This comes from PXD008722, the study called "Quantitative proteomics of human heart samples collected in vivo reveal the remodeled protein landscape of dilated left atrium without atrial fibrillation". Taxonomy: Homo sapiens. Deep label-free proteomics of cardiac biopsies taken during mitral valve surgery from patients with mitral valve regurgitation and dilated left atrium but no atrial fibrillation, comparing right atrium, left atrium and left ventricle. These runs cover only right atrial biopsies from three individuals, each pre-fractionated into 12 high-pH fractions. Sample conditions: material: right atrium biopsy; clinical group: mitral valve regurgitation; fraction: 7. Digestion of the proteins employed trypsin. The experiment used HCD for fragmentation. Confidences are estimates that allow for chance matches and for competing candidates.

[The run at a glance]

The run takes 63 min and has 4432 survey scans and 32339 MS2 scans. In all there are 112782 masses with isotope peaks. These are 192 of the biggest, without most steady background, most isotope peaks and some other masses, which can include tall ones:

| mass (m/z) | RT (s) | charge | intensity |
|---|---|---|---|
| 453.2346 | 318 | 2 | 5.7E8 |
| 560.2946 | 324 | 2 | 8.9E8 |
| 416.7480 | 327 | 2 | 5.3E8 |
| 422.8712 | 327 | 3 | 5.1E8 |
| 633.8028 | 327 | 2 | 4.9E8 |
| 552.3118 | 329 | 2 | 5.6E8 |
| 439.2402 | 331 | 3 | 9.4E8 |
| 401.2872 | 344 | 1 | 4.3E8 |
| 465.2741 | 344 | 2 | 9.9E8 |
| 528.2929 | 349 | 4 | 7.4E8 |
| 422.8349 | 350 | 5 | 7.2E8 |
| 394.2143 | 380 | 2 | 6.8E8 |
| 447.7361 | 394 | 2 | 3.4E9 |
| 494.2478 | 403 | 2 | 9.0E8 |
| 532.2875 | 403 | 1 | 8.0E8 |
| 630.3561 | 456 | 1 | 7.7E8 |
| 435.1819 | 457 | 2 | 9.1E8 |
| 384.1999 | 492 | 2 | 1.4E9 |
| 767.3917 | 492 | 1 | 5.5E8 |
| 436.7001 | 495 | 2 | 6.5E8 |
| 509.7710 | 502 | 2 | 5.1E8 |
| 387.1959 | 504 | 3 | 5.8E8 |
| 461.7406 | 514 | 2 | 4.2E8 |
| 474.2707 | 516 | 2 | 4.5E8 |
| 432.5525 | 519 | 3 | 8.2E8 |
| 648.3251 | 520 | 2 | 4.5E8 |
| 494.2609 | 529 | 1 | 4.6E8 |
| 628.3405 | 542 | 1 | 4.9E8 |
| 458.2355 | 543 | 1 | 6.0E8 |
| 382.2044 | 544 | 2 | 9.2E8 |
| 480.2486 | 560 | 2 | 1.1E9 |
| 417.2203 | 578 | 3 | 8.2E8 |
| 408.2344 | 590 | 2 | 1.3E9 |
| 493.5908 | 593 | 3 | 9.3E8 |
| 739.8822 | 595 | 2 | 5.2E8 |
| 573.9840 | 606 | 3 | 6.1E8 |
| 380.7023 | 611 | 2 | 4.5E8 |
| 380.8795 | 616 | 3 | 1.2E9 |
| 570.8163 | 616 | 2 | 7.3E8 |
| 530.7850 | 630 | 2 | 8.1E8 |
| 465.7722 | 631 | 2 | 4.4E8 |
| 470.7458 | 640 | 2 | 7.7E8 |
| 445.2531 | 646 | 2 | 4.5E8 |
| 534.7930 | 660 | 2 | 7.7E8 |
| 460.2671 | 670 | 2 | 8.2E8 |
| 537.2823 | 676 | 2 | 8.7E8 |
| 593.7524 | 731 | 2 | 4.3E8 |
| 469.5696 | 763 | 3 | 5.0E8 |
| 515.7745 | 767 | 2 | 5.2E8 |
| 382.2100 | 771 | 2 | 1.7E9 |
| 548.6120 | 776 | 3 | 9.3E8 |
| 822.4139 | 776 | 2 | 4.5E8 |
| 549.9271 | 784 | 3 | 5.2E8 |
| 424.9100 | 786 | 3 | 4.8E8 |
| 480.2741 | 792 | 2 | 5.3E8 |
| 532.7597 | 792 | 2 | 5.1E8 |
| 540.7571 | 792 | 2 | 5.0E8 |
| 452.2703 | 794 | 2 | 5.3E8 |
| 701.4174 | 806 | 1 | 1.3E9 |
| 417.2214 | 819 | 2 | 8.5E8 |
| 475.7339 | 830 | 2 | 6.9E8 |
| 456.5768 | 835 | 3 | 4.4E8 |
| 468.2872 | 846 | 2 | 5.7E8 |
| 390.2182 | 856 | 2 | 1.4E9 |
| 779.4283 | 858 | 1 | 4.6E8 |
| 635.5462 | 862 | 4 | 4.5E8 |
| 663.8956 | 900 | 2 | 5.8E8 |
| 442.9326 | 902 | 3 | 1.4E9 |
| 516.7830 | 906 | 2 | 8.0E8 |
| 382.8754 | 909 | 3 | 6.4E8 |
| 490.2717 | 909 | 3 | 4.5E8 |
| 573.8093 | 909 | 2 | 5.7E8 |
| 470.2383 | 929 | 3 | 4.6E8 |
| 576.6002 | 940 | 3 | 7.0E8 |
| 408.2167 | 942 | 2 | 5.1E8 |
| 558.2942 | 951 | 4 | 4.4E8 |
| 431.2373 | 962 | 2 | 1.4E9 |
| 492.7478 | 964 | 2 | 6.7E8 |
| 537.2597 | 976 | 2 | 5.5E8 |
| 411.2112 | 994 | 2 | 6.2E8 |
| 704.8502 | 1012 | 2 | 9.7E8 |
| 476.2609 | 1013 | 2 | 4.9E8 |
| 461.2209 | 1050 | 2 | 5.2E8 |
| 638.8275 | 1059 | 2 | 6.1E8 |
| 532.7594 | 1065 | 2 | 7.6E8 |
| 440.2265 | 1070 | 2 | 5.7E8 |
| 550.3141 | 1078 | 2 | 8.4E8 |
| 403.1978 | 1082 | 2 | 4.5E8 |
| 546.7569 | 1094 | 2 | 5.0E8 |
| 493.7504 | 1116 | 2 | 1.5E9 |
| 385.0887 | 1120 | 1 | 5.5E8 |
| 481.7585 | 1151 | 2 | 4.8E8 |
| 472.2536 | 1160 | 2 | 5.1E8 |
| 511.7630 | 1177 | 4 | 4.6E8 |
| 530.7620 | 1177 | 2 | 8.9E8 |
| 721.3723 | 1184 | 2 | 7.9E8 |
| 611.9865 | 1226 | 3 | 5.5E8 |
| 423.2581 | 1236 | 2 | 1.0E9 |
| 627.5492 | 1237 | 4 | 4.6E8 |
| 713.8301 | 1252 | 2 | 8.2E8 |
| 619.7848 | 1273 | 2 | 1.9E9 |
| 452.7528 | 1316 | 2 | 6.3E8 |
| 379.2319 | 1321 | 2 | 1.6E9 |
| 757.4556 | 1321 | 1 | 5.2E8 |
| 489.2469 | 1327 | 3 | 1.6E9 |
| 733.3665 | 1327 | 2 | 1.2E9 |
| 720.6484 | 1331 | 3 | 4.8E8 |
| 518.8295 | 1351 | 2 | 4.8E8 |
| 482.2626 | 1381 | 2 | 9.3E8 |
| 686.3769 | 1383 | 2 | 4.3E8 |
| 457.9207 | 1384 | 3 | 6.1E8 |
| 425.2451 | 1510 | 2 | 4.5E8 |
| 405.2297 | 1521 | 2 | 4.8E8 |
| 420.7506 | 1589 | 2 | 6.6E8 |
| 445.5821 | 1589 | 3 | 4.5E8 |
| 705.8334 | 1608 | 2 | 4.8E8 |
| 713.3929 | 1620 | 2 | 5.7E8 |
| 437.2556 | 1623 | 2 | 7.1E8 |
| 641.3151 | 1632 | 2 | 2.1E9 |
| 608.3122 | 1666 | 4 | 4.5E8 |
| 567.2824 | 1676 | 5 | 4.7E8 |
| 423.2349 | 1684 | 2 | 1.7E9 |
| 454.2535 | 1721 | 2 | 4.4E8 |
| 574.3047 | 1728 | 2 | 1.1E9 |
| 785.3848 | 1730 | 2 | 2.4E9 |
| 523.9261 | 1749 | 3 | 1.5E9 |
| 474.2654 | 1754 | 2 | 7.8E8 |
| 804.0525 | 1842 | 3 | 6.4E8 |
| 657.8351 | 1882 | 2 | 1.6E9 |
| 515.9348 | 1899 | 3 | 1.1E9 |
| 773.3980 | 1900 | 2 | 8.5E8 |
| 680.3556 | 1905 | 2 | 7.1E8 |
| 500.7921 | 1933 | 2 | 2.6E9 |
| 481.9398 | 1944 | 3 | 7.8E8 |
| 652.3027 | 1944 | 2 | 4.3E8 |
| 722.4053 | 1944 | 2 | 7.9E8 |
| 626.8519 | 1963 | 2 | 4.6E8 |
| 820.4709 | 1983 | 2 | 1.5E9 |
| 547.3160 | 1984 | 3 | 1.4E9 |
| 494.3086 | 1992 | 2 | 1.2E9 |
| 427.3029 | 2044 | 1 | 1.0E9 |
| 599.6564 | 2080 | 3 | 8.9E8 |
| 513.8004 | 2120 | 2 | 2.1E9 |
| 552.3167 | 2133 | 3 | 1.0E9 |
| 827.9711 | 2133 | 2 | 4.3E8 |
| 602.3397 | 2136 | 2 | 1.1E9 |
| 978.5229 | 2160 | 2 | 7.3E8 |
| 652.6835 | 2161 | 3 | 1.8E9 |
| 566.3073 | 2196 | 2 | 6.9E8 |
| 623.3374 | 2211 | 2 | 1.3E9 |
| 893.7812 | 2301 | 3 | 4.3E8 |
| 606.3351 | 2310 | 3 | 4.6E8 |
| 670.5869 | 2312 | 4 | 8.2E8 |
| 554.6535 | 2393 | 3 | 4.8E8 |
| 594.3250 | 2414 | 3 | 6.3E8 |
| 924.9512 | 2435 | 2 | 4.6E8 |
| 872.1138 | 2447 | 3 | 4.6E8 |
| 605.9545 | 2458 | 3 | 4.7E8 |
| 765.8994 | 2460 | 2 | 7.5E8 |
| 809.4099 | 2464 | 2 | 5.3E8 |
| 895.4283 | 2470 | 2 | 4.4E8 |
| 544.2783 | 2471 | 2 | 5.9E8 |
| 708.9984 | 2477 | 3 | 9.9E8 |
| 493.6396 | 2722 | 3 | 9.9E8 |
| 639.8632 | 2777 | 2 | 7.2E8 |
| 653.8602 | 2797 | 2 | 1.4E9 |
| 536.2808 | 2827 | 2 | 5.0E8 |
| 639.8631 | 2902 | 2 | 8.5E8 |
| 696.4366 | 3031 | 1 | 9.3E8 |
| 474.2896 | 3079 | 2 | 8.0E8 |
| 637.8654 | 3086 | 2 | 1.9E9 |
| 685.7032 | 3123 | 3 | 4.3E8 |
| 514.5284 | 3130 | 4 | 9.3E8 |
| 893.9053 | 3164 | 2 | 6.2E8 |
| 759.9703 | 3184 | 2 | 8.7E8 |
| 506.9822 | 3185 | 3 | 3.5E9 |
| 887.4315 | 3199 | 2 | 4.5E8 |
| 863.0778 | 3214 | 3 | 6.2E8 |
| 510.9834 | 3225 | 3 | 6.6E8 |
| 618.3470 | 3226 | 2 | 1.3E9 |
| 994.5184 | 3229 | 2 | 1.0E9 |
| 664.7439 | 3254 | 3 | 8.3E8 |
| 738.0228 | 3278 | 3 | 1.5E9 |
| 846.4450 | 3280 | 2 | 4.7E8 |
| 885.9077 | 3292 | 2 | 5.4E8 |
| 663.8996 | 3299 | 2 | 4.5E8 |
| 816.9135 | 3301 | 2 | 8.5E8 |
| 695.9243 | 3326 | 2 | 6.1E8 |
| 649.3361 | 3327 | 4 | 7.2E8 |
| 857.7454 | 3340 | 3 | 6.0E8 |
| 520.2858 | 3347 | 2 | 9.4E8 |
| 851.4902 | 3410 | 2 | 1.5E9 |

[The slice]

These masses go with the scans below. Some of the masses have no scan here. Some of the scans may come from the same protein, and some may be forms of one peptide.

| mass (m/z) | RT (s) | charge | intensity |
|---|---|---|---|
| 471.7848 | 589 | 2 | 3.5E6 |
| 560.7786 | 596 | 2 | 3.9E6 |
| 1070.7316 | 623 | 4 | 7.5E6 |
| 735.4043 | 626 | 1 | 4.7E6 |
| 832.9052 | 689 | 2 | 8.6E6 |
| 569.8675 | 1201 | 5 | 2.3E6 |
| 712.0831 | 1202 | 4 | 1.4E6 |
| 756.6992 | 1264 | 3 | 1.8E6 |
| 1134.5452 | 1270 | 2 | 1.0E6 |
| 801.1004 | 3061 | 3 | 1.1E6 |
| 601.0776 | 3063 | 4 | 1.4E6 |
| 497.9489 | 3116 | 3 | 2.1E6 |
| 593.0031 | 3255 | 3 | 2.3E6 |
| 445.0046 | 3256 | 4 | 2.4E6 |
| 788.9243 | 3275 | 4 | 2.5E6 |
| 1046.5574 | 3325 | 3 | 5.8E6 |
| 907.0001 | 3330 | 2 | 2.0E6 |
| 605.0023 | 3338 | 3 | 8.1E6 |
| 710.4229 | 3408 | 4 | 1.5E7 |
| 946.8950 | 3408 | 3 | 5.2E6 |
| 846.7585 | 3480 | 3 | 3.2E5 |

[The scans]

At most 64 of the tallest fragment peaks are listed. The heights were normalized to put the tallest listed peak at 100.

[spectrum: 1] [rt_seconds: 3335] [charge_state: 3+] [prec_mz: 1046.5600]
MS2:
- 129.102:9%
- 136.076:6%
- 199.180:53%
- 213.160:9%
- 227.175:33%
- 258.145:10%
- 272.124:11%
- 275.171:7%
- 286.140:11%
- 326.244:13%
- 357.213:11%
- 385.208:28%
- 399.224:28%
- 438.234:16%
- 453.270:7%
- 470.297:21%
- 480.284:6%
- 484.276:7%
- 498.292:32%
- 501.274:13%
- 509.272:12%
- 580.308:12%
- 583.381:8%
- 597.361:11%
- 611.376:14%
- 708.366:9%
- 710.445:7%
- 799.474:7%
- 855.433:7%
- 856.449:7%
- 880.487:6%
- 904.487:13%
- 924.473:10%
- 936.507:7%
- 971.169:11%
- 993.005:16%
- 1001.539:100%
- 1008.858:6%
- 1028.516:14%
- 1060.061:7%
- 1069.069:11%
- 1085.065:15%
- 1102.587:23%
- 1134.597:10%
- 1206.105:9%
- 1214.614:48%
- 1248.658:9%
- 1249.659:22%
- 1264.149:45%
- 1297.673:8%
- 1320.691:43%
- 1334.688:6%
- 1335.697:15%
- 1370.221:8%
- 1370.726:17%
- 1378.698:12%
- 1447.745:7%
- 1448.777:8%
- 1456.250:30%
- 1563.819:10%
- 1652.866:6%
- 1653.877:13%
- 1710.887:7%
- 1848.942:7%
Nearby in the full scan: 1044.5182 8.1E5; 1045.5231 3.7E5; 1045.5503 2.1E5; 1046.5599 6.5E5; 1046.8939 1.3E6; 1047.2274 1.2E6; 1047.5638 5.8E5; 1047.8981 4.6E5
Match: LLGN[Deamidated]VLVC[Carbamidomethyl]VLAHHFGKEFTPPVQAAYQK 98%
Fragment assignments: 1001.539 (y9) | 199.180 (a2) | 1214.614 (y21^2) | 1264.149 (y22^2) | 1320.691 (y23^2) | 227.175 (b2) | 498.292 (b5) | 1456.250 (y26^2) | 385.208 (internal LGN[Deamidated]V) | 399.224 (b4) | 1102.587 (y10) | 1249.659 (y11) | 470.297 (a5) | 1370.726 (y24^2 M+1) | 438.234 (y3) | 993.005 (y17^2) | 1085.065 (y19^2) | 1028.516 (y18^2) | 611.376 (b6) | 501.274 (y9^2) | 904.487 (y8) | 509.272 (y4) | 1378.698 (y12) | 580.308 (y5) | 272.124 (internal GN[Deamidated]V) | 286.140 (internal LGN[Deamidated]) | 1069.069 (b19^2) | 971.169 (y26^3) | 1563.819 (y14) | 1134.597 (y20^2) | 924.473 (y16^2) | 258.145 (y2-NH3) | 1206.105 (y21-NH3^2) | 129.102 (y1-H2O) | 708.366 (y6) | 213.160 (internal VL) | 583.381 (a6) | 1370.221 (y24^2) | 1710.887 (y15) | 275.171 (y2) | 1060.061 (b19-H2O^2) | 1447.745 (y26-NH3^2) | 710.445 (b7) | 480.284 (b5-H2O) | 880.487 (b16^2) | 1008.858 (y27^3) | 136.076 (imm Y)

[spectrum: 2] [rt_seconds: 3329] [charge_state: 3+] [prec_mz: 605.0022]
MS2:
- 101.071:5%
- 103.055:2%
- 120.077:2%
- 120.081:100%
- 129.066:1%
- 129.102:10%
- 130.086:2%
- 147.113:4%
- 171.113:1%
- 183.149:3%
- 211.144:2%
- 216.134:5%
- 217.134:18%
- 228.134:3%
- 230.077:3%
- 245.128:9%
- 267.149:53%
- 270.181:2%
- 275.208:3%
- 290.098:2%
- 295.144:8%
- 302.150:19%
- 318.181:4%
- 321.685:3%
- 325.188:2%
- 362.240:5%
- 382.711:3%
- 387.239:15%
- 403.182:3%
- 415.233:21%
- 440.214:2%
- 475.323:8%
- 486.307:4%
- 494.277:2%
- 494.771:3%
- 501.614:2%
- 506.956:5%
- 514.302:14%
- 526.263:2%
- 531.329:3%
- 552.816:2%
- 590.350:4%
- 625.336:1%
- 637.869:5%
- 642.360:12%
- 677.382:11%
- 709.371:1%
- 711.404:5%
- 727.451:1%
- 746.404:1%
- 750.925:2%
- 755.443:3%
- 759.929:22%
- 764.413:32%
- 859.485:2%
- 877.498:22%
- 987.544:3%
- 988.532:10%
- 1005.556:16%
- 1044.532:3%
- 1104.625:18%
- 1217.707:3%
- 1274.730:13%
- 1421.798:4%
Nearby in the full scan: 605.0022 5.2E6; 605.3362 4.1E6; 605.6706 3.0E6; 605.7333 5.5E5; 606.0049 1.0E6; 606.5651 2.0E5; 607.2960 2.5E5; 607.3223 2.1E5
Match: FFPFGLVQLSSDLSKK 99%
Fragment assignments: 120.081 (imm F) | 267.149 (a2) | 764.413 (y7) | 759.929 (y14^2) | 877.498 (y8) | 415.233 (internal PFGL) | 302.150 (internal PFG) | 1104.625 (y10) | 217.134 (internal FP-CO) | 1005.556 (y9) | 514.302 (internal PFGLV) | 1274.730 (y12) | 642.360 (internal PFGLVQ) | 677.382 (y6) | 988.532 (y9-NH3) | 129.102 (y1-H2O) | 245.128 (internal FP) | 295.144 (b2) | 475.323 (y4) | 637.869 (y12^2) | 362.240 (y3) | 711.404 (y13^2) | 101.071 (imm Q) | 506.956 (y14^3) | 216.134 (internal SK) | 1421.798 (y13) | 318.181 (internal FGL) | 590.350 (y5) | 147.113 (y1) | 987.544 (y9-H2O) | 275.208 (y2) | 382.711 (y7^2) | 228.134 (internal VQ) | 1217.707 (y11) | 403.182 (internal LSSD) | 494.771 (y9-NH3^2) | 859.485 (y8-H2O) | 750.925 (y14-H2O^2) | 494.277 (y9-H2O^2) | 552.816 (y10^2) | 130.086 (y1-NH3) | 290.098 (internal SSD) | 270.181 (internal GLV) | 746.404 (y7-H2O) | 709.371 (b6) | 171.113 (internal GL)

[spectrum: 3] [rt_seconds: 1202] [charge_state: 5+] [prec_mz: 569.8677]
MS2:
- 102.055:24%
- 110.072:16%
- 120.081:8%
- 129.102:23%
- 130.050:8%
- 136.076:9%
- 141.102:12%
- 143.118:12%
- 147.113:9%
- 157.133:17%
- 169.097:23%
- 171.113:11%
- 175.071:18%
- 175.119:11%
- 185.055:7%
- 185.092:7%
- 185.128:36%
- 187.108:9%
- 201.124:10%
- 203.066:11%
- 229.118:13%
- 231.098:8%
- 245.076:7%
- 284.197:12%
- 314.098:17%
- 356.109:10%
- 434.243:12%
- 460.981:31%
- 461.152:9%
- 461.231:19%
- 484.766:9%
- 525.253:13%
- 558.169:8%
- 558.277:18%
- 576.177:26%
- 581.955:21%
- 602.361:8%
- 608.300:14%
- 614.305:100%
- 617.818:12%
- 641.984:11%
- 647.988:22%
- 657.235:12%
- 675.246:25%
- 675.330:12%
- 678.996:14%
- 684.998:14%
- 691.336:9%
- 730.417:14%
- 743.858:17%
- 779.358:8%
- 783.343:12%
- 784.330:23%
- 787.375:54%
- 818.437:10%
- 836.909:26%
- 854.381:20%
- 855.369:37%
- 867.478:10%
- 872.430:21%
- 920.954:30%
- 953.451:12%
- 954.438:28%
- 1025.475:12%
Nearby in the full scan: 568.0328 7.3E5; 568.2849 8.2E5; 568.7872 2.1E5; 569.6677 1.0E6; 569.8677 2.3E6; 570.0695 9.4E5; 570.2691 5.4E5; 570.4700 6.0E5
Match: DSEEDVVETPAVSHDEHTHQEIKGR selected as M+1 99%
Fragment assignments: 614.305 (y16^3) | 787.375 (y13^2) | 920.954 (y16^2) | 836.909 (y14^2) | 576.177 (b5) | 675.246 (b6) | 102.055 (imm E) | 169.097 (internal PA) | 647.988 (y17^3) | 581.955 (y15^3) | 872.430 (y15^2) | 175.071 (a2) | 558.277 (y14^3) | 743.858 (y12^2) | 314.098 (b3-H2O) | 110.072 (imm H) | 730.417 (y6) | 229.118 (internal VE) | 525.253 (y13^3) | 675.330 (y11^2) | 657.235 (b6-H2O) | 141.102 (internal PA-CO) | 434.243 (y7^2) | 617.818 (y10^2) | 143.118 (internal AV-CO) | 203.066 (b2) | 171.113 (internal AV) | 175.119 (y1) | 201.124 (internal VE-CO) | 867.478 (y7) | 187.108 (internal VS) | 461.152 (b4) | 484.766 (y8^2) | 602.361 (y5) | 558.169 (b5-H2O) | 231.098 (internal ET) | 185.055 (b2-H2O) | 245.076 (internal ED)

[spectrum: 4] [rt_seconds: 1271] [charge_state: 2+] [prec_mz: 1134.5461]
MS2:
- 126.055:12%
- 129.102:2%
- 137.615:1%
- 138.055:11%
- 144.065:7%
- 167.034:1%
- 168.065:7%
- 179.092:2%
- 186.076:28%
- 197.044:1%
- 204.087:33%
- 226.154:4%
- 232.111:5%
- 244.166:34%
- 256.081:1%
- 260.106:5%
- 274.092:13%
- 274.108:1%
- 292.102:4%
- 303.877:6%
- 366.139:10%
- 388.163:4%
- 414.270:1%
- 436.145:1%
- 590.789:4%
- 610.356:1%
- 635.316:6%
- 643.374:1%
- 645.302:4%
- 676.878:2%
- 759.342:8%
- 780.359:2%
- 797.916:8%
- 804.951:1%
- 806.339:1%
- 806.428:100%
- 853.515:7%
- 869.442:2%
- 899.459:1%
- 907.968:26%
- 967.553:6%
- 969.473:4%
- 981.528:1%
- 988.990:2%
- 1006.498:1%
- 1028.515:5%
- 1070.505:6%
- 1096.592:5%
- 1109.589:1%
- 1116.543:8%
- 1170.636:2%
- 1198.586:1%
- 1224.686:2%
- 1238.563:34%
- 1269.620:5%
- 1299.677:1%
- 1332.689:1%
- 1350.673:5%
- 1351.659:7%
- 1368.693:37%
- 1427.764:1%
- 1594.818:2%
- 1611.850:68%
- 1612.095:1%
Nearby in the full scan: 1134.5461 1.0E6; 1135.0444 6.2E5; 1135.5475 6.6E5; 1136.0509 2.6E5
Match: C[Carbamidomethyl]VQKENPLT[Glycan:O-HexNAc1Hex1NeuAc1]QAVPK 90%
Fragment assignments: 806.428 (Y0^2) | 1611.850 (Y0) | 1368.693 (b12) | 244.166 (y2) | 204.087 (oxonium HexNAc) | 186.076 (oxonium HexNAc-H2O) | 907.968 (Y1^2) | 274.092 (oxonium NeuAc-H2O) | 138.055 (oxonium HexNAc fragment) | 366.139 (oxonium HexHexNAc) | 759.342 (b6) | 144.065 (oxonium HexNAc fragment) | 168.065 (oxonium HexNAc-2H2O) | 1351.659 (b12-NH3) | 853.515 (y8) | 635.316 (b11^2) | 967.553 (y9) | 1269.620 (b11) | 260.106 (b2) | 1350.673 (b12-H2O) | 232.111 (a2) | 1096.592 (y10) | 226.154 (y2-H2O) | 388.163 (b3) | 645.302 (b5) | 969.473 (b8) | 292.102 (oxonium NeuAc) | 590.789 (b10-H2O^2) | 129.102 (y1-H2O) | 1224.686 (y11) | 676.878 (y12^2) | 1198.586 (b10) | 643.374 (y6) | 414.270 (y4) | 610.356 (internal PLTQAV)

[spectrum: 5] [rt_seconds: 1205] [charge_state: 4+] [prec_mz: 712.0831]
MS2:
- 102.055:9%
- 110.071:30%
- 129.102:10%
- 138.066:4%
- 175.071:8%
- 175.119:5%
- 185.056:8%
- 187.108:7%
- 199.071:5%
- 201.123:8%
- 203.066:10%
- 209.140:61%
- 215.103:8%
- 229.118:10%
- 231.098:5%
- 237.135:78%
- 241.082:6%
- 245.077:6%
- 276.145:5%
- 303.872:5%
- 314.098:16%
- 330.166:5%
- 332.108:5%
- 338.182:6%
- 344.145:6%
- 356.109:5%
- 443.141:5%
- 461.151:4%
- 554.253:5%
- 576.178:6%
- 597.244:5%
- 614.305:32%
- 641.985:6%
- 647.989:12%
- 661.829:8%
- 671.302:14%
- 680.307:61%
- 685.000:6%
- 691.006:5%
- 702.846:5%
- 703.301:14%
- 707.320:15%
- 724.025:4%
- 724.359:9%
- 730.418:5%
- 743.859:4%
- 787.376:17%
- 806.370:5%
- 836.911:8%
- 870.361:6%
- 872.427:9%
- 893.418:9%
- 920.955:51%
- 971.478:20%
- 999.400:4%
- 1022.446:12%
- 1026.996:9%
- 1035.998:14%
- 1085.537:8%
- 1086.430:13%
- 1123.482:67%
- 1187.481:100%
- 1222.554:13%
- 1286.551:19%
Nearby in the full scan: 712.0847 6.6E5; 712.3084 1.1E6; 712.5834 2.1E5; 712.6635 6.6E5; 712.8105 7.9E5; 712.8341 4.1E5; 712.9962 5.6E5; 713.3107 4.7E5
Match: DSEEDVVETPAVSHDEHTHQEIKGR selected as M+1 99%
Fragment assignments: 920.955 (y16^2) | 614.305 (y16^3) | 110.071 (imm H) | 971.478 (y17^2) | 787.376 (y13^2) | 314.098 (b3-H2O) | 1035.998 (y18^2) | 647.989 (y17^3) | 203.066 (b2) | 102.055 (imm E) | 724.359 (y19^3 M+1) | 1026.996 (y18-H2O^2) | 872.427 (y15^2) | 836.911 (y14^2) | 175.071 (a2) | 185.056 (b2-H2O) | 1085.537 (y19^2) | 870.361 (b16^2) | 576.178 (b5) | 344.145 (internal EDV) | 443.141 (b4-H2O) | 330.166 (internal VET) | 730.418 (y6) | 691.006 (y18^3) | 175.119 (y1) | 332.108 (b3) | 461.151 (b4) | 724.025 (y19^3) | 743.859 (y12^2)

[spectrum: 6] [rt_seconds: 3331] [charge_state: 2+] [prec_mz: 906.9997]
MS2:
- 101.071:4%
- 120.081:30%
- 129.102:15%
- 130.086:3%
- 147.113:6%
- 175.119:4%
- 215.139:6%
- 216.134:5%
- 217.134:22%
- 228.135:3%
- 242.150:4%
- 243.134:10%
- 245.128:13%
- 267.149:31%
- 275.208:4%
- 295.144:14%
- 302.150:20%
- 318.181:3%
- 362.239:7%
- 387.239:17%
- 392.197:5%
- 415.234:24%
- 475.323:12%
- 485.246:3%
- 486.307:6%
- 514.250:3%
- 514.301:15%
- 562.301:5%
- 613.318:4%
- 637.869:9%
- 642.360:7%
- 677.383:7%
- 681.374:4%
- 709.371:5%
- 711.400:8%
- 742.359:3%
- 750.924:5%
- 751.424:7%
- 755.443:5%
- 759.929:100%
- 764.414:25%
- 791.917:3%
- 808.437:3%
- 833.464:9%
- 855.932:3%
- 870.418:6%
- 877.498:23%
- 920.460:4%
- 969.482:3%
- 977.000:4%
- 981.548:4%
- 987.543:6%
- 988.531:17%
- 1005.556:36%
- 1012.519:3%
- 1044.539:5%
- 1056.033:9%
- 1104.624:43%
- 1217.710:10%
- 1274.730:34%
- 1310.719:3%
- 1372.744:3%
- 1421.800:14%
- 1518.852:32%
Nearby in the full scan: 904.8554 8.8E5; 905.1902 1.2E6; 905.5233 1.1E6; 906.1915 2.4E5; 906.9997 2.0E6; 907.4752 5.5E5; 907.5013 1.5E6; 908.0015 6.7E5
Same neutral mass as scan 2, at another charge and at about the same time. Recurring here: scan 2's y9, y10, y11, y12, y12^2, y13, y13^2 and y14^2.
Match: FFPFGLVQLSSDLSKK 99%
Fragment assignments: 759.929 (y14^2) | 1104.624 (y10) | 1005.556 (y9) | 1274.730 (y12) | 1518.852 (y14) | 267.149 (a2) | 120.081 (imm F) | 764.414 (y7) | 415.234 (internal PFGL) | 877.498 (y8) | 217.134 (internal FP-CO) | 302.150 (internal PFG) | 988.531 (y9-NH3) | 514.301 (internal PFGLV) | 129.102 (y1-H2O) | 1421.800 (y13) | 295.144 (b2) | 245.128 (internal FP) | 475.323 (y4) | 1217.710 (y11) | 833.464 (y15^2) | 637.869 (y12^2) | 711.400 (y13^2) | 642.360 (internal PFGLVQ) | 751.424 (y14-H2O^2 M+1) | 677.383 (y6) | 362.239 (y3) | 987.543 (y9-H2O) | 147.113 (y1) | 750.924 (y14-H2O^2) | 709.371 (b6) | 216.134 (internal SK) | 392.197 (b3) | 242.150 (internal QL) | 275.208 (y2) | 681.374 (a6) | 101.071 (imm Q) | 228.135 (internal VQ) | 130.086 (y1-NH3) | 808.437 (b7) | 318.181 (internal FGL)

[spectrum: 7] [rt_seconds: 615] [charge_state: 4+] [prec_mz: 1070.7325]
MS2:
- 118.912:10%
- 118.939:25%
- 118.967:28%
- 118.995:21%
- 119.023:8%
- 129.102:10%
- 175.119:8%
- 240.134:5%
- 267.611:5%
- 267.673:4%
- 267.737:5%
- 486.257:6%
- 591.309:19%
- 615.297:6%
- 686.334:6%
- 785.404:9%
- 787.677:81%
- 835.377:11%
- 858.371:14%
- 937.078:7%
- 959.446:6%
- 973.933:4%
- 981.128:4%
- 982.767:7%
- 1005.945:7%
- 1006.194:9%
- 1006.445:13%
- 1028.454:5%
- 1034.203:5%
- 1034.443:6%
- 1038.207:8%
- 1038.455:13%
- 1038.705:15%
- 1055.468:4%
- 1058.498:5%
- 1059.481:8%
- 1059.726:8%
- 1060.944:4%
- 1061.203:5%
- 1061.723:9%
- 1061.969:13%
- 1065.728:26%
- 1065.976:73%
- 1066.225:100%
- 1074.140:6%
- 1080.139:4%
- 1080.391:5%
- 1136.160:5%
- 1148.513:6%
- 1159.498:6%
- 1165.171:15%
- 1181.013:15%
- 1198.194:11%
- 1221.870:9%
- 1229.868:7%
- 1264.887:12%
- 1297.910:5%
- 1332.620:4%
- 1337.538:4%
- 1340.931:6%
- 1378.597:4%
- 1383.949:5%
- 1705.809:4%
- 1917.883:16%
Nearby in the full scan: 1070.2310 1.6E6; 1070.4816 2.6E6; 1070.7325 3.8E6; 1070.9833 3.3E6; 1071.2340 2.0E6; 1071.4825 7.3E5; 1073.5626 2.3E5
Match: no peptide assigned

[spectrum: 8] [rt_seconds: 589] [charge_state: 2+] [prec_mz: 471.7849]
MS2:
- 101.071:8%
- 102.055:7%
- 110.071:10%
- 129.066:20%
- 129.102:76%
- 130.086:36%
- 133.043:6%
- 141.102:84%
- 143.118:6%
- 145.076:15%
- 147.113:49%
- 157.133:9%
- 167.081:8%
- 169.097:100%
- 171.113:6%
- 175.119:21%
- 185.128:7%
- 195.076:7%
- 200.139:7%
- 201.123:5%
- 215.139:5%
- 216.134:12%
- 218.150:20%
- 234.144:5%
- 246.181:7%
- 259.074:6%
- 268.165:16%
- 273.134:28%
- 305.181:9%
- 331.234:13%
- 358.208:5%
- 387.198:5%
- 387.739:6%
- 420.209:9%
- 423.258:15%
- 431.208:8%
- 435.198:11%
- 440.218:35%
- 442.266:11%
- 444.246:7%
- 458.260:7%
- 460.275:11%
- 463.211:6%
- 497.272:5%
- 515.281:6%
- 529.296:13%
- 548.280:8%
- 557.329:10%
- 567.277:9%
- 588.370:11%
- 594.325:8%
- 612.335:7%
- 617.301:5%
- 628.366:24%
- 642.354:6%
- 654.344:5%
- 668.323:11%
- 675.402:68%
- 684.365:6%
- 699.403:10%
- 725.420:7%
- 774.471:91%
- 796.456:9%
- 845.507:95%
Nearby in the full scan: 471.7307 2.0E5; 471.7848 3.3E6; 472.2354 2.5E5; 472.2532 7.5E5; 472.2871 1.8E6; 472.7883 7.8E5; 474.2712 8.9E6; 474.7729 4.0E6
Match: PAVSKELAK 99%
Fragment assignments: 169.097 (b2) | 845.507 (y8) | 774.471 (y7) | 141.102 (a2) | 129.102 (y1-H2O) | 675.402 (y6) | 147.113 (y1) | 130.086 (y1-NH3) | 218.150 (y2) | 268.165 (b3) | 423.258 (y8^2) | 331.234 (y3) | 216.134 (internal SK) | 588.370 (y5) | 460.275 (y4) | 442.266 (y4-H2O) | 157.133 (internal LA-CO) | 796.456 (b8) | 594.325 (b6-H2O) | 725.420 (b7) | 185.128 (internal LA) | 612.335 (b6) | 200.139 (y2-H2O) | 102.055 (imm E) | 458.260 (internal SKEL) | 444.246 (internal VSKE) | 387.739 (y7^2) | 171.113 (internal AV) | 143.118 (internal AV-CO) | 201.123 (y2-NH3)

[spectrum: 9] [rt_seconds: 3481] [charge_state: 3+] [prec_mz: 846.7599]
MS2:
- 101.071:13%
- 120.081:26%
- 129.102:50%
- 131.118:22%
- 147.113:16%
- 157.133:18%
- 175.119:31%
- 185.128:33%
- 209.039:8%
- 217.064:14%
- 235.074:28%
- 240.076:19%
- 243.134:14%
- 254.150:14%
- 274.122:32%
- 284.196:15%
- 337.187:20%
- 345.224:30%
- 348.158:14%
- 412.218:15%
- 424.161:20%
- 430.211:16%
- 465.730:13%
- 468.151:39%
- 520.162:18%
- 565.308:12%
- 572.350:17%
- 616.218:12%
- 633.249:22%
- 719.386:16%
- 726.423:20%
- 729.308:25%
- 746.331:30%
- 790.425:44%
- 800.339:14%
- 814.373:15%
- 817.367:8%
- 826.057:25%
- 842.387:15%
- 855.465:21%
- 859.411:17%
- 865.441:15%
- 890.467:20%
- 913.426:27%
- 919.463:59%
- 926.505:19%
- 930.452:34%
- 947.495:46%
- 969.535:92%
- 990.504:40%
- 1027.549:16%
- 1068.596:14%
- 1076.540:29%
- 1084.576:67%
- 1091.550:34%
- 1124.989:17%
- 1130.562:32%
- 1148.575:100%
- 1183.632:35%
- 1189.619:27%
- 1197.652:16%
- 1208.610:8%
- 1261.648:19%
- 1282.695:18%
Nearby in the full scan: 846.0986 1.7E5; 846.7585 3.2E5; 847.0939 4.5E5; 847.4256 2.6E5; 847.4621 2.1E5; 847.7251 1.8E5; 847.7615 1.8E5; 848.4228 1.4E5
Match: IC[Carbamidomethyl]NNMLLAISM[Oxidation]IGTAEAM[Oxidation]NLGIR 99%
Fragment assignments: 1148.575 (y11) | 1084.576 (y11-CH4SO) | 919.463 (y8) | 790.425 (y7) | 990.504 (y9) | 930.452 (b8) | 1091.550 (y10) | 1130.562 (b10) | 274.122 (b2) | 175.119 (y1) | 746.331 (b6) | 345.224 (y3) | 913.426 (b8-NH3) | 729.308 (b6-NH3) | 633.249 (b5) | 855.465 (y8-CH4SO) | 726.423 (y7-CH4SO) | 926.505 (y9-CH4SO) | 1261.648 (y12) | 520.162 (internal C[Carbamidomethyl]NNM) | 859.411 (b7) | 572.350 (y5) | 719.386 (y6) | 1027.549 (y10-CH4SO) | 1197.652 (y12-CH4SO) | 284.196 (internal LGI) | 842.387 (b7-NH3) | 348.158 (internal ISM[Oxidation]) | 616.218 (b5-NH3)

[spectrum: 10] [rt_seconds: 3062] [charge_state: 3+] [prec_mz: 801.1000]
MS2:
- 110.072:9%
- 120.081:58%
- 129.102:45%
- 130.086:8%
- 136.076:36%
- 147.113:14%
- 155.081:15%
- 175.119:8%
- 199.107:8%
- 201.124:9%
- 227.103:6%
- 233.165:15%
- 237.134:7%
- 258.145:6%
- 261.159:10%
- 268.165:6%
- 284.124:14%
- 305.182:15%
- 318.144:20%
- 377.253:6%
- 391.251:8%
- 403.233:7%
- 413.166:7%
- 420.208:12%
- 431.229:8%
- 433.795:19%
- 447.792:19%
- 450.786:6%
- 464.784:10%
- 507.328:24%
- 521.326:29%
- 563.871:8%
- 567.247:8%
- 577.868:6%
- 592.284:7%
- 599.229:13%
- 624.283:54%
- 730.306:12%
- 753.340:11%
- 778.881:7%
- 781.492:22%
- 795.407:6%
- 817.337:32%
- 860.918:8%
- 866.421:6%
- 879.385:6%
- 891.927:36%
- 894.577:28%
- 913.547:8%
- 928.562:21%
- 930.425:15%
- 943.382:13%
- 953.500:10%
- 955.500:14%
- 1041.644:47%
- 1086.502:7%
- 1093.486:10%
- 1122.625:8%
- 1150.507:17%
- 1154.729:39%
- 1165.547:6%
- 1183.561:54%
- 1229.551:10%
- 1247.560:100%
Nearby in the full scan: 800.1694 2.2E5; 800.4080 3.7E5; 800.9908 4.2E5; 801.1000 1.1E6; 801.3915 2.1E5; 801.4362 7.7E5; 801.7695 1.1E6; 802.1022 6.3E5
Match: LKGKSPGIIFIPGYLSYM[Oxidation]N[Deamidated]GTK 99%
Fragment assignments: 1247.560 (y11) | 120.081 (imm F) | 1183.561 (y11-CH4SO) | 624.283 (y11^2) | 1041.644 (b10) | 129.102 (y1-H2O) | 1154.729 (b11) | 136.076 (imm Y) | 817.337 (y7) | 521.326 (b10^2) | 894.577 (b9) | 781.492 (b8) | 318.144 (internal PGY) | 447.792 (b9^2) | 1150.507 (y10) | 233.165 (internal IF-CO) | 305.182 (y3) | 930.425 (y8) | 155.081 (internal PG) | 284.124 (y5^2) | 147.113 (y1) | 730.306 (y6) | 420.208 (y4) | 753.340 (y7-CH4SO) | 1229.551 (y11-H2O) | 261.159 (internal IF) | 1093.486 (y9) | 201.124 (internal LS) | 567.247 (y5) | 130.086 (y1-NH3) | 391.251 (b8^2) | 431.229 (internal IPGY) | 592.284 (y11-CH4SO^2) | 1086.502 (y10-CH4SO) | 268.165 (internal PGI) | 866.421 (y8-CH4SO) | 577.868 (b11^2)

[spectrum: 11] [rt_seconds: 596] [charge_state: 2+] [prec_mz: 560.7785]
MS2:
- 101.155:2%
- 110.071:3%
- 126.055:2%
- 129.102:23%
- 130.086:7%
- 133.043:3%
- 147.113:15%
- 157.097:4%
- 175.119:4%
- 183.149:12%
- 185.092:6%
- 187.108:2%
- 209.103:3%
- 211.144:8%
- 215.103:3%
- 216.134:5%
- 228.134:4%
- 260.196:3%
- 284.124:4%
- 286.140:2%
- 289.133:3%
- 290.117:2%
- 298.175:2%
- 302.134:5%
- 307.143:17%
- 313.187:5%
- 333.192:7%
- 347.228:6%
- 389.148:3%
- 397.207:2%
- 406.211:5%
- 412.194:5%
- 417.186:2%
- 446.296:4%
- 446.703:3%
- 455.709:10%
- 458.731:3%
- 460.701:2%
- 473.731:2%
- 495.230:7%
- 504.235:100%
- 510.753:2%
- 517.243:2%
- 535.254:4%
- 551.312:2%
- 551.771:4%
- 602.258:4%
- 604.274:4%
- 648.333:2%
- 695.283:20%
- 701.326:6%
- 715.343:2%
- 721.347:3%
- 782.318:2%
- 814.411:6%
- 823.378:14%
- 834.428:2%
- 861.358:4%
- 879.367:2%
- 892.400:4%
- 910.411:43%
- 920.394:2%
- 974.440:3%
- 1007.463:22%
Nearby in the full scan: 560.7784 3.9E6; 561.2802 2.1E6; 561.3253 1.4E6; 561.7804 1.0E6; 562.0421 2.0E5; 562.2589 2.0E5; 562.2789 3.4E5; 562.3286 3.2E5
Match: LPSKC[Carbamidomethyl]EVC[Carbamidomethyl]K 99%
Fragment assignments: 504.235 (y8^2) | 910.411 (y7) | 129.102 (y1-H2O) | 1007.463 (y8) | 695.283 (y5) | 307.143 (y2) | 147.113 (y1) | 823.378 (y6) | 183.149 (a2) | 455.709 (y7^2) | 211.144 (b2) | 130.086 (y1-NH3) | 495.230 (y8-H2O^2) | 701.326 (internal PSKC[Carbamidomethyl]EV) | 185.092 (internal PS) | 814.411 (b7) | 406.211 (y3) | 412.194 (y6^2) | 313.187 (internal PSK) | 216.134 (internal SK) | 157.097 (internal PS-CO) | 892.400 (y7-H2O) | 535.254 (y4) | 551.771 (p-H2O^2) | 602.258 (internal PSKC[Carbamidomethyl]E) | 974.440 (b8) | 446.703 (y7-H2O^2) | 133.043 (imm C(cam)) | 289.133 (y2-H2O) | 389.148 (internal C[Carbamidomethyl]EV) | 517.243 (y4-H2O) | 715.343 (b6) | 298.175 (b3) | 290.117 (y2-NH3)

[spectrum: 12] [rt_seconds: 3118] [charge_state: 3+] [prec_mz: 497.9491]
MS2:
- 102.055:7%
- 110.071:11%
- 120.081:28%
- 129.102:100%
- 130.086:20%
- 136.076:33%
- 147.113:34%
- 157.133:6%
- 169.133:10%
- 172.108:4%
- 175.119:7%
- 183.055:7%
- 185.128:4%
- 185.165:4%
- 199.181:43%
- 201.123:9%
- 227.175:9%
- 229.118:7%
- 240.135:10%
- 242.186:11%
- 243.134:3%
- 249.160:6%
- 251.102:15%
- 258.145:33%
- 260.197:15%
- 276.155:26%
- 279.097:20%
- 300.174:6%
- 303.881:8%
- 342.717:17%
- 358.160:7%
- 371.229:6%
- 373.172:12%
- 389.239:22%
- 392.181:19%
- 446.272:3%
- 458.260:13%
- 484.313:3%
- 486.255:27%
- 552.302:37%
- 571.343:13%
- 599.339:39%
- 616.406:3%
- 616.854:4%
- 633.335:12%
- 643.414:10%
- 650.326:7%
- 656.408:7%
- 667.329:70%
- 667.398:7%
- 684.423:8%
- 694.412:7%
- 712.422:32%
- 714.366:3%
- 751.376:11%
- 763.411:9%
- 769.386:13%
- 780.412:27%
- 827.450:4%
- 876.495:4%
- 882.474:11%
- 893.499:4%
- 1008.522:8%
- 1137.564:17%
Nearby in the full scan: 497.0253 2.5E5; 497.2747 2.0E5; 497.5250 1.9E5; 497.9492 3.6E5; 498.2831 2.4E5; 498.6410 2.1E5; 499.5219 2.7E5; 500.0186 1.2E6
Match: ILKEDILN[Deamidated]YLEK 99%
Fragment assignments: 129.102 (y1-H2O) | 667.329 (y5) | 199.181 (a2) | 599.339 (b5) | 552.302 (y4) | 147.113 (y1) | 258.145 (y2-H2O) | 136.076 (imm Y) | 712.422 (b6) | 486.255 (internal LKED) | 780.412 (y6) | 276.155 (y2) | 389.239 (y3) | 279.097 (internal N[Deamidated]Y) | 130.086 (y1-NH3) | 392.181 (internal LN[Deamidated]Y) | 1137.564 (y9) | 251.102 (internal N[Deamidated]Y-CO) | 571.343 (a5) | 373.172 (internal KED) | 633.335 (y10^2) | 242.186 (internal LK) | 169.133 (b3-H2O^2) | 227.175 (b2) | 201.123 (internal DI-CO) | 1008.522 (y8) | 229.118 (internal DI) | 102.055 (imm E) | 358.160 (internal EDI) | 694.412 (b6-H2O) | 300.174 (b5^2) | 371.229 (y3-H2O) | 893.499 (y7) | 243.134 (internal LE) | 484.313 (b4)

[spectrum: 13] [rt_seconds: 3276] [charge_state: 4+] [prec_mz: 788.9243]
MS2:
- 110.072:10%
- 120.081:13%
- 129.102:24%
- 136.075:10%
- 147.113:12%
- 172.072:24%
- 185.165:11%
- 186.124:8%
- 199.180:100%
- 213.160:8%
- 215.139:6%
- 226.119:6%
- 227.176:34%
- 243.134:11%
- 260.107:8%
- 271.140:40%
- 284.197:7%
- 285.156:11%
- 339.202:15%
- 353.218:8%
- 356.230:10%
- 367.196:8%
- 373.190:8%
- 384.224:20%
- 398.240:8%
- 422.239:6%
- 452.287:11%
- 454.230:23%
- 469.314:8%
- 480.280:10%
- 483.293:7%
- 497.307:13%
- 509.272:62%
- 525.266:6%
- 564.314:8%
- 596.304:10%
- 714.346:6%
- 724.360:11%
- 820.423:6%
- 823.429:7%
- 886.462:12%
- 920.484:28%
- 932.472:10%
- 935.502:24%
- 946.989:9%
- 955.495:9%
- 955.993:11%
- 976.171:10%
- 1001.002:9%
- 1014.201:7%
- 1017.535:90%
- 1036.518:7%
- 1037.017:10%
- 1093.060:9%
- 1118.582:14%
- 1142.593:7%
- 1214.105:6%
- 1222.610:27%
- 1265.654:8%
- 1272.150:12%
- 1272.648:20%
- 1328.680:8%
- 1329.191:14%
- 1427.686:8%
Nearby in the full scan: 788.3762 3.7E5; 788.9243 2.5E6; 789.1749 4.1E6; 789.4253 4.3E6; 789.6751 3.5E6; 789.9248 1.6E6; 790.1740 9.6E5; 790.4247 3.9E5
Match: not identified

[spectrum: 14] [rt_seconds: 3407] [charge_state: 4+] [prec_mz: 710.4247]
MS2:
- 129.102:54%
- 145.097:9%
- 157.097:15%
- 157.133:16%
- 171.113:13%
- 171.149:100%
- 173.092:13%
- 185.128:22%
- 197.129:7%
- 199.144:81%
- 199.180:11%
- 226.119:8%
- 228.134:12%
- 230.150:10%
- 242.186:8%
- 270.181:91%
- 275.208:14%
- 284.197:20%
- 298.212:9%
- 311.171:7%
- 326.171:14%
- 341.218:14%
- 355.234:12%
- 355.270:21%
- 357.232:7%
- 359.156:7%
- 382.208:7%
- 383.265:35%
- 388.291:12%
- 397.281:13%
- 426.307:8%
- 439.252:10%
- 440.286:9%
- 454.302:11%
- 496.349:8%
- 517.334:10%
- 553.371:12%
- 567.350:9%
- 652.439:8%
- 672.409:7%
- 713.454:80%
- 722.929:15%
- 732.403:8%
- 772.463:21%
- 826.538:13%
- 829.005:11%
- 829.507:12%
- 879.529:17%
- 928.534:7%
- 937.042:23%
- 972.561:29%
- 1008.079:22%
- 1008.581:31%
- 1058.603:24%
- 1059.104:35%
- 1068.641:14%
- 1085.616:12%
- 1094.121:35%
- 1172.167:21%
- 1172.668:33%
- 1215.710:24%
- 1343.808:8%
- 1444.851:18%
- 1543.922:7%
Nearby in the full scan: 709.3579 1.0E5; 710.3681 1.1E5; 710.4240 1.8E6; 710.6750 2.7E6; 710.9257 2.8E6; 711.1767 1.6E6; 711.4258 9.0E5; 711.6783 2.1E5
Match: VVALIGVATAADTLVTKFNQLPVELKK 99%
Fragment assignments: 171.149 (a2) | 270.181 (b3) | 199.144 (b2) | 713.454 (y6) | 129.102 (y1-H2O) | 1059.104 (y19^2 M+1) | 1094.121 (y20^2) | 383.265 (b4) | 1172.668 (y22^2 M+1) | 1008.581 (y18^2 M+1) | 972.561 (y17^2) | 1058.603 (y19^2) | 1215.710 (y10) | 937.042 (y16^2) | 185.128 (internal AL) | 1008.079 (y18^2) | 355.270 (a4) | 1172.167 (y22^2) | 772.463 (y13^2) | 284.197 (internal VAL) | 1444.851 (y12) | 879.529 (y15^2) | 157.133 (internal AL-CO) | 157.097 (internal GV) | 722.929 (y12^2) | 275.208 (y2) | 341.218 (internal IGVA) | 326.171 (internal PVE) | 1068.641 (y9) | 826.538 (y7) | 173.092 (internal AT) | 397.281 (internal VALI) | 171.113 (internal VA) | 829.507 (y14^2 M+1) | 228.134 (internal GVA) | 388.291 (y3) | 355.234 (internal ALIG) | 1085.616 (y20-NH3^2) | 553.371 (b6) | 829.005 (y14^2) | 439.252 (internal LPVE) | 517.334 (y4) | 230.150 (internal TK) | 567.350 (internal PVELK) | 145.097 (internal AT-CO) | 298.212 (internal ALI) | 1343.808 (y11) | 496.349 (b5) | 652.439 (b7) | 242.186 (a3) | 357.232 (y6^2) | 197.129 (internal PV) | 928.534 (y16-NH3^2) | 359.156 (internal TAAD) | 1543.922 (y13) | 672.409 (y11^2)

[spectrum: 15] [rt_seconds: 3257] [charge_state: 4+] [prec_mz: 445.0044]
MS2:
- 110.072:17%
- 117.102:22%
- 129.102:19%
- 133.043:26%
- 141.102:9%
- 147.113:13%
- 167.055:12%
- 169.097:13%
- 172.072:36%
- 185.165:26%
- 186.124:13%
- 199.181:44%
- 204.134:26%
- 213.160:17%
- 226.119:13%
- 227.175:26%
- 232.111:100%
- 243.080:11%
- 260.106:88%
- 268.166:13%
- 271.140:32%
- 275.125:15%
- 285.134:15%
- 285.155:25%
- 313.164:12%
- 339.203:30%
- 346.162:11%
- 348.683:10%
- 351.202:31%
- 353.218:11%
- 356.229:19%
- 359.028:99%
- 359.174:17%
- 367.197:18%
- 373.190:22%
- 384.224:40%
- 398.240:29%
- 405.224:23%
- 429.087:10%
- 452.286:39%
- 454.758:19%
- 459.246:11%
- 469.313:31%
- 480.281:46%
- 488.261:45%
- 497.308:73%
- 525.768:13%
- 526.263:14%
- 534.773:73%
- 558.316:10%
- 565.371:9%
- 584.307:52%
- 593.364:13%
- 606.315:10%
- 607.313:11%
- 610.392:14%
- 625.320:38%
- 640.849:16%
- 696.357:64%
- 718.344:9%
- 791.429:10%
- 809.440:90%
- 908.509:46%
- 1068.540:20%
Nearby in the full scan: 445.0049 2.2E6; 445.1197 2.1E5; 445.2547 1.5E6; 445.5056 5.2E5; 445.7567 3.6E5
Match: LLGNVLVC[Carbamidomethyl]VLAHHFGK 99%
Fragment assignments: 232.111 (internal VC[Carbamidomethyl]-CO) | 809.440 (y7) | 260.106 (internal VC[Carbamidomethyl]) | 497.308 (b5) | 534.773 (y9^2) | 696.357 (y6) | 584.307 (y10^2) | 908.509 (y8) | 480.281 (b5-NH3) | 488.261 (y4) | 199.181 (a2) | 384.224 (internal LGNV) | 625.320 (y5) | 172.072 (internal GN) | 271.140 (internal GNV) | 351.202 (y3) | 469.313 (a5) | 398.240 (b4) | 227.175 (b2) | 133.043 (imm C(cam)) | 185.165 (internal VL-CO) | 204.134 (y2) | 285.155 (internal LGN) | 405.224 (y7^2) | 373.190 (internal LVC[Carbamidomethyl]) | 1068.540 (y9) | 129.102 (y1-H2O) | 454.758 (y8^2) | 110.072 (imm H) | 213.160 (internal VL) | 359.174 (internal VC[Carbamidomethyl]V) | 640.849 (y11^2) | 285.134 (internal HF) | 275.125 (internal HH) | 526.263 (y9-NH3^2) | 610.392 (b6) | 593.364 (b6-NH3) | 147.113 (y1) | 186.124 (y2-H2O) | 313.164 (y5^2) | 459.246 (internal LAHH) | 346.162 (internal AHH) | 348.683 (y6^2)

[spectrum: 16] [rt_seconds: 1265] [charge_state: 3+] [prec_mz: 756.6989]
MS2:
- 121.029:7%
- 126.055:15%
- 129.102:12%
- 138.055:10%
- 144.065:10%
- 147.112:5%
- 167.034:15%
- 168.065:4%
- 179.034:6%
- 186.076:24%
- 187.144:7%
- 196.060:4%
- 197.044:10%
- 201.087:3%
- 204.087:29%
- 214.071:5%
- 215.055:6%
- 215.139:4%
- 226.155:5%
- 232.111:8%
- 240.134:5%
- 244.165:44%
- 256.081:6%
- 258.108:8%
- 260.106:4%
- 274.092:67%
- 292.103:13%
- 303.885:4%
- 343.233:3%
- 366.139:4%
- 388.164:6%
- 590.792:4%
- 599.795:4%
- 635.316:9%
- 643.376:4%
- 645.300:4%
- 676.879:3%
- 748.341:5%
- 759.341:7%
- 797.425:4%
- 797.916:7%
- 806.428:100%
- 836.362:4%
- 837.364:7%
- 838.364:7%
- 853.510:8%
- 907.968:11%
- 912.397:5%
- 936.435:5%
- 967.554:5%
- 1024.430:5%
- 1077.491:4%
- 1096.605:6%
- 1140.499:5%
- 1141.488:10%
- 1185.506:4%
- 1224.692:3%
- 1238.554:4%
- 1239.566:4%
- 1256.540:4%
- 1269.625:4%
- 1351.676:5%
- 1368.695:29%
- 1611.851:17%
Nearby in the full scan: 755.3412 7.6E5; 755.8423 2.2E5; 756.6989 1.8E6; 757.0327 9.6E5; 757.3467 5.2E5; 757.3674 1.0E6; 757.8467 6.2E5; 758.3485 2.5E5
Match: C[Carbamidomethyl]VQKENPLT[Glycan:O-HexNAc1Hex1NeuAc1]QAVPK 90%
Fragment assignments: 806.428 (Y0^2) | 274.092 (oxonium NeuAc-H2O) | 244.165 (y2) | 1368.695 (b12) | 204.087 (oxonium HexNAc) | 186.076 (oxonium HexNAc-H2O) | 1611.851 (Y0) | 292.103 (oxonium NeuAc) | 129.102 (y1-H2O) | 907.968 (Y1^2) | 144.065 (oxonium HexNAc fragment) | 138.055 (oxonium HexNAc fragment) | 635.316 (b11^2) | 853.510 (y8) | 232.111 (a2) | 759.341 (b6) | 187.144 (internal LT-CO) | 388.164 (b3) | 1096.605 (y10) | 967.554 (y9) | 1351.676 (b12-NH3) | 226.155 (y2-H2O) | 147.112 (y1) | 590.792 (b10-H2O^2) | 168.065 (oxonium HexNAc-2H2O) | 260.106 (b2) | 643.376 (y6) | 645.300 (b5) | 1269.625 (b11) | 366.139 (oxonium HexHexNAc) | 599.795 (b10^2) | 215.139 (internal LT) | 676.879 (y12^2) | 343.233 (y3) | 1224.692 (y11)

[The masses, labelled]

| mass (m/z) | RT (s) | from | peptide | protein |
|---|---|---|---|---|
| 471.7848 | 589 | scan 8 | PAVSKELAK | HIBADH |
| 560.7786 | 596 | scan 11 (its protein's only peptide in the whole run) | LPSKC[Carbamidomethyl]EVC[Carbamidomethyl]K | CNPY3 (or a close relative) (rests on one peptide) |
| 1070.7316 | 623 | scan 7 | unknown | - |
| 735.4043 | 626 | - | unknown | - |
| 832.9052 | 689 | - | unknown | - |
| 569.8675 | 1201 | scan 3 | DSEEDVVETPAVSHDEHTHQEIKGR selected as M+1 | DBT |
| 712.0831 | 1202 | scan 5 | DSEEDVVETPAVSHDEHTHQEIKGR selected as M+1 | DBT |
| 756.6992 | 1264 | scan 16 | C[Carbamidomethyl]VQKENPLT[Glycan:O-HexNAc1Hex1NeuAc1]QAVPK | C7 |
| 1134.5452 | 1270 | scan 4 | C[Carbamidomethyl]VQKENPLT[Glycan:O-HexNAc1Hex1NeuAc1]QAVPK | C7 |
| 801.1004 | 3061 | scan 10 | LKGKSPGIIFIPGYLSYM[Oxidation]N[Deamidated]GTK | ABHD10 |
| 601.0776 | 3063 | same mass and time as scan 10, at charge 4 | LKGKSPGIIFIPGYLSYM[Oxidation]N[Deamidated]GTK | ABHD10 |
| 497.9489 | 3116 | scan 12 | ILKEDILN[Deamidated]YLEK | DBT |
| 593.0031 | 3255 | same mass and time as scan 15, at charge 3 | LLGNVLVC[Carbamidomethyl]VLAHHFGK | HBB (or a close relative) |
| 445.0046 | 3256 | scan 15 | LLGNVLVC[Carbamidomethyl]VLAHHFGK | HBB (or a close relative) |
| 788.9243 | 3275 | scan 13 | unknown | - |
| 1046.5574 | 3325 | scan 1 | LLGN[Deamidated]VLVC[Carbamidomethyl]VLAHHFGKEFTPPVQAAYQK | HBB (or a close relative) |
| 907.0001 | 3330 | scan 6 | FFPFGLVQLSSDLSKK | SIAE |
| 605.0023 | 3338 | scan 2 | FFPFGLVQLSSDLSKK | SIAE |
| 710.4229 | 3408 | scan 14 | VVALIGVATAADTLVTKFNQLPVELKK | ABHD10 |
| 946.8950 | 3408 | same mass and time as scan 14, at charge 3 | VVALIGVATAADTLVTKFNQLPVELKK | ABHD10 |
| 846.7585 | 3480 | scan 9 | IC[Carbamidomethyl]NNMLLAISM[Oxidation]IGTAEAM[Oxidation]NLGIR | HIBADH |

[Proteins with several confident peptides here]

- Scans 1 and 15: 2 peptides of Hemoglobin subunit beta (HBB, P68871). These scans cover residues 106-133 of its 147 residues.
- Scans 3, 5 and 12: 2 peptides of Lipoamide acyltransferase component of branched-chain alpha-keto acid dehydrogenase complex, mitochondrial (DBT, P11182). These scans cover residues 145-169 and 200-211 of its 482 residues.
- Scans 8 and 9: 2 peptides of 3-hydroxyisobutyrate dehydrogenase, mitochondrial (HIBADH, P31937). These scans cover residues 137-145 and 210-232 of its 336 residues.
- Scans 10 and 14: 2 peptides of Palmitoyl-protein thioesterase ABHD10, mitochondrial (ABHD10, Q9NUJ1). These scans cover residues 71-92 and 169-195 of its 306 residues.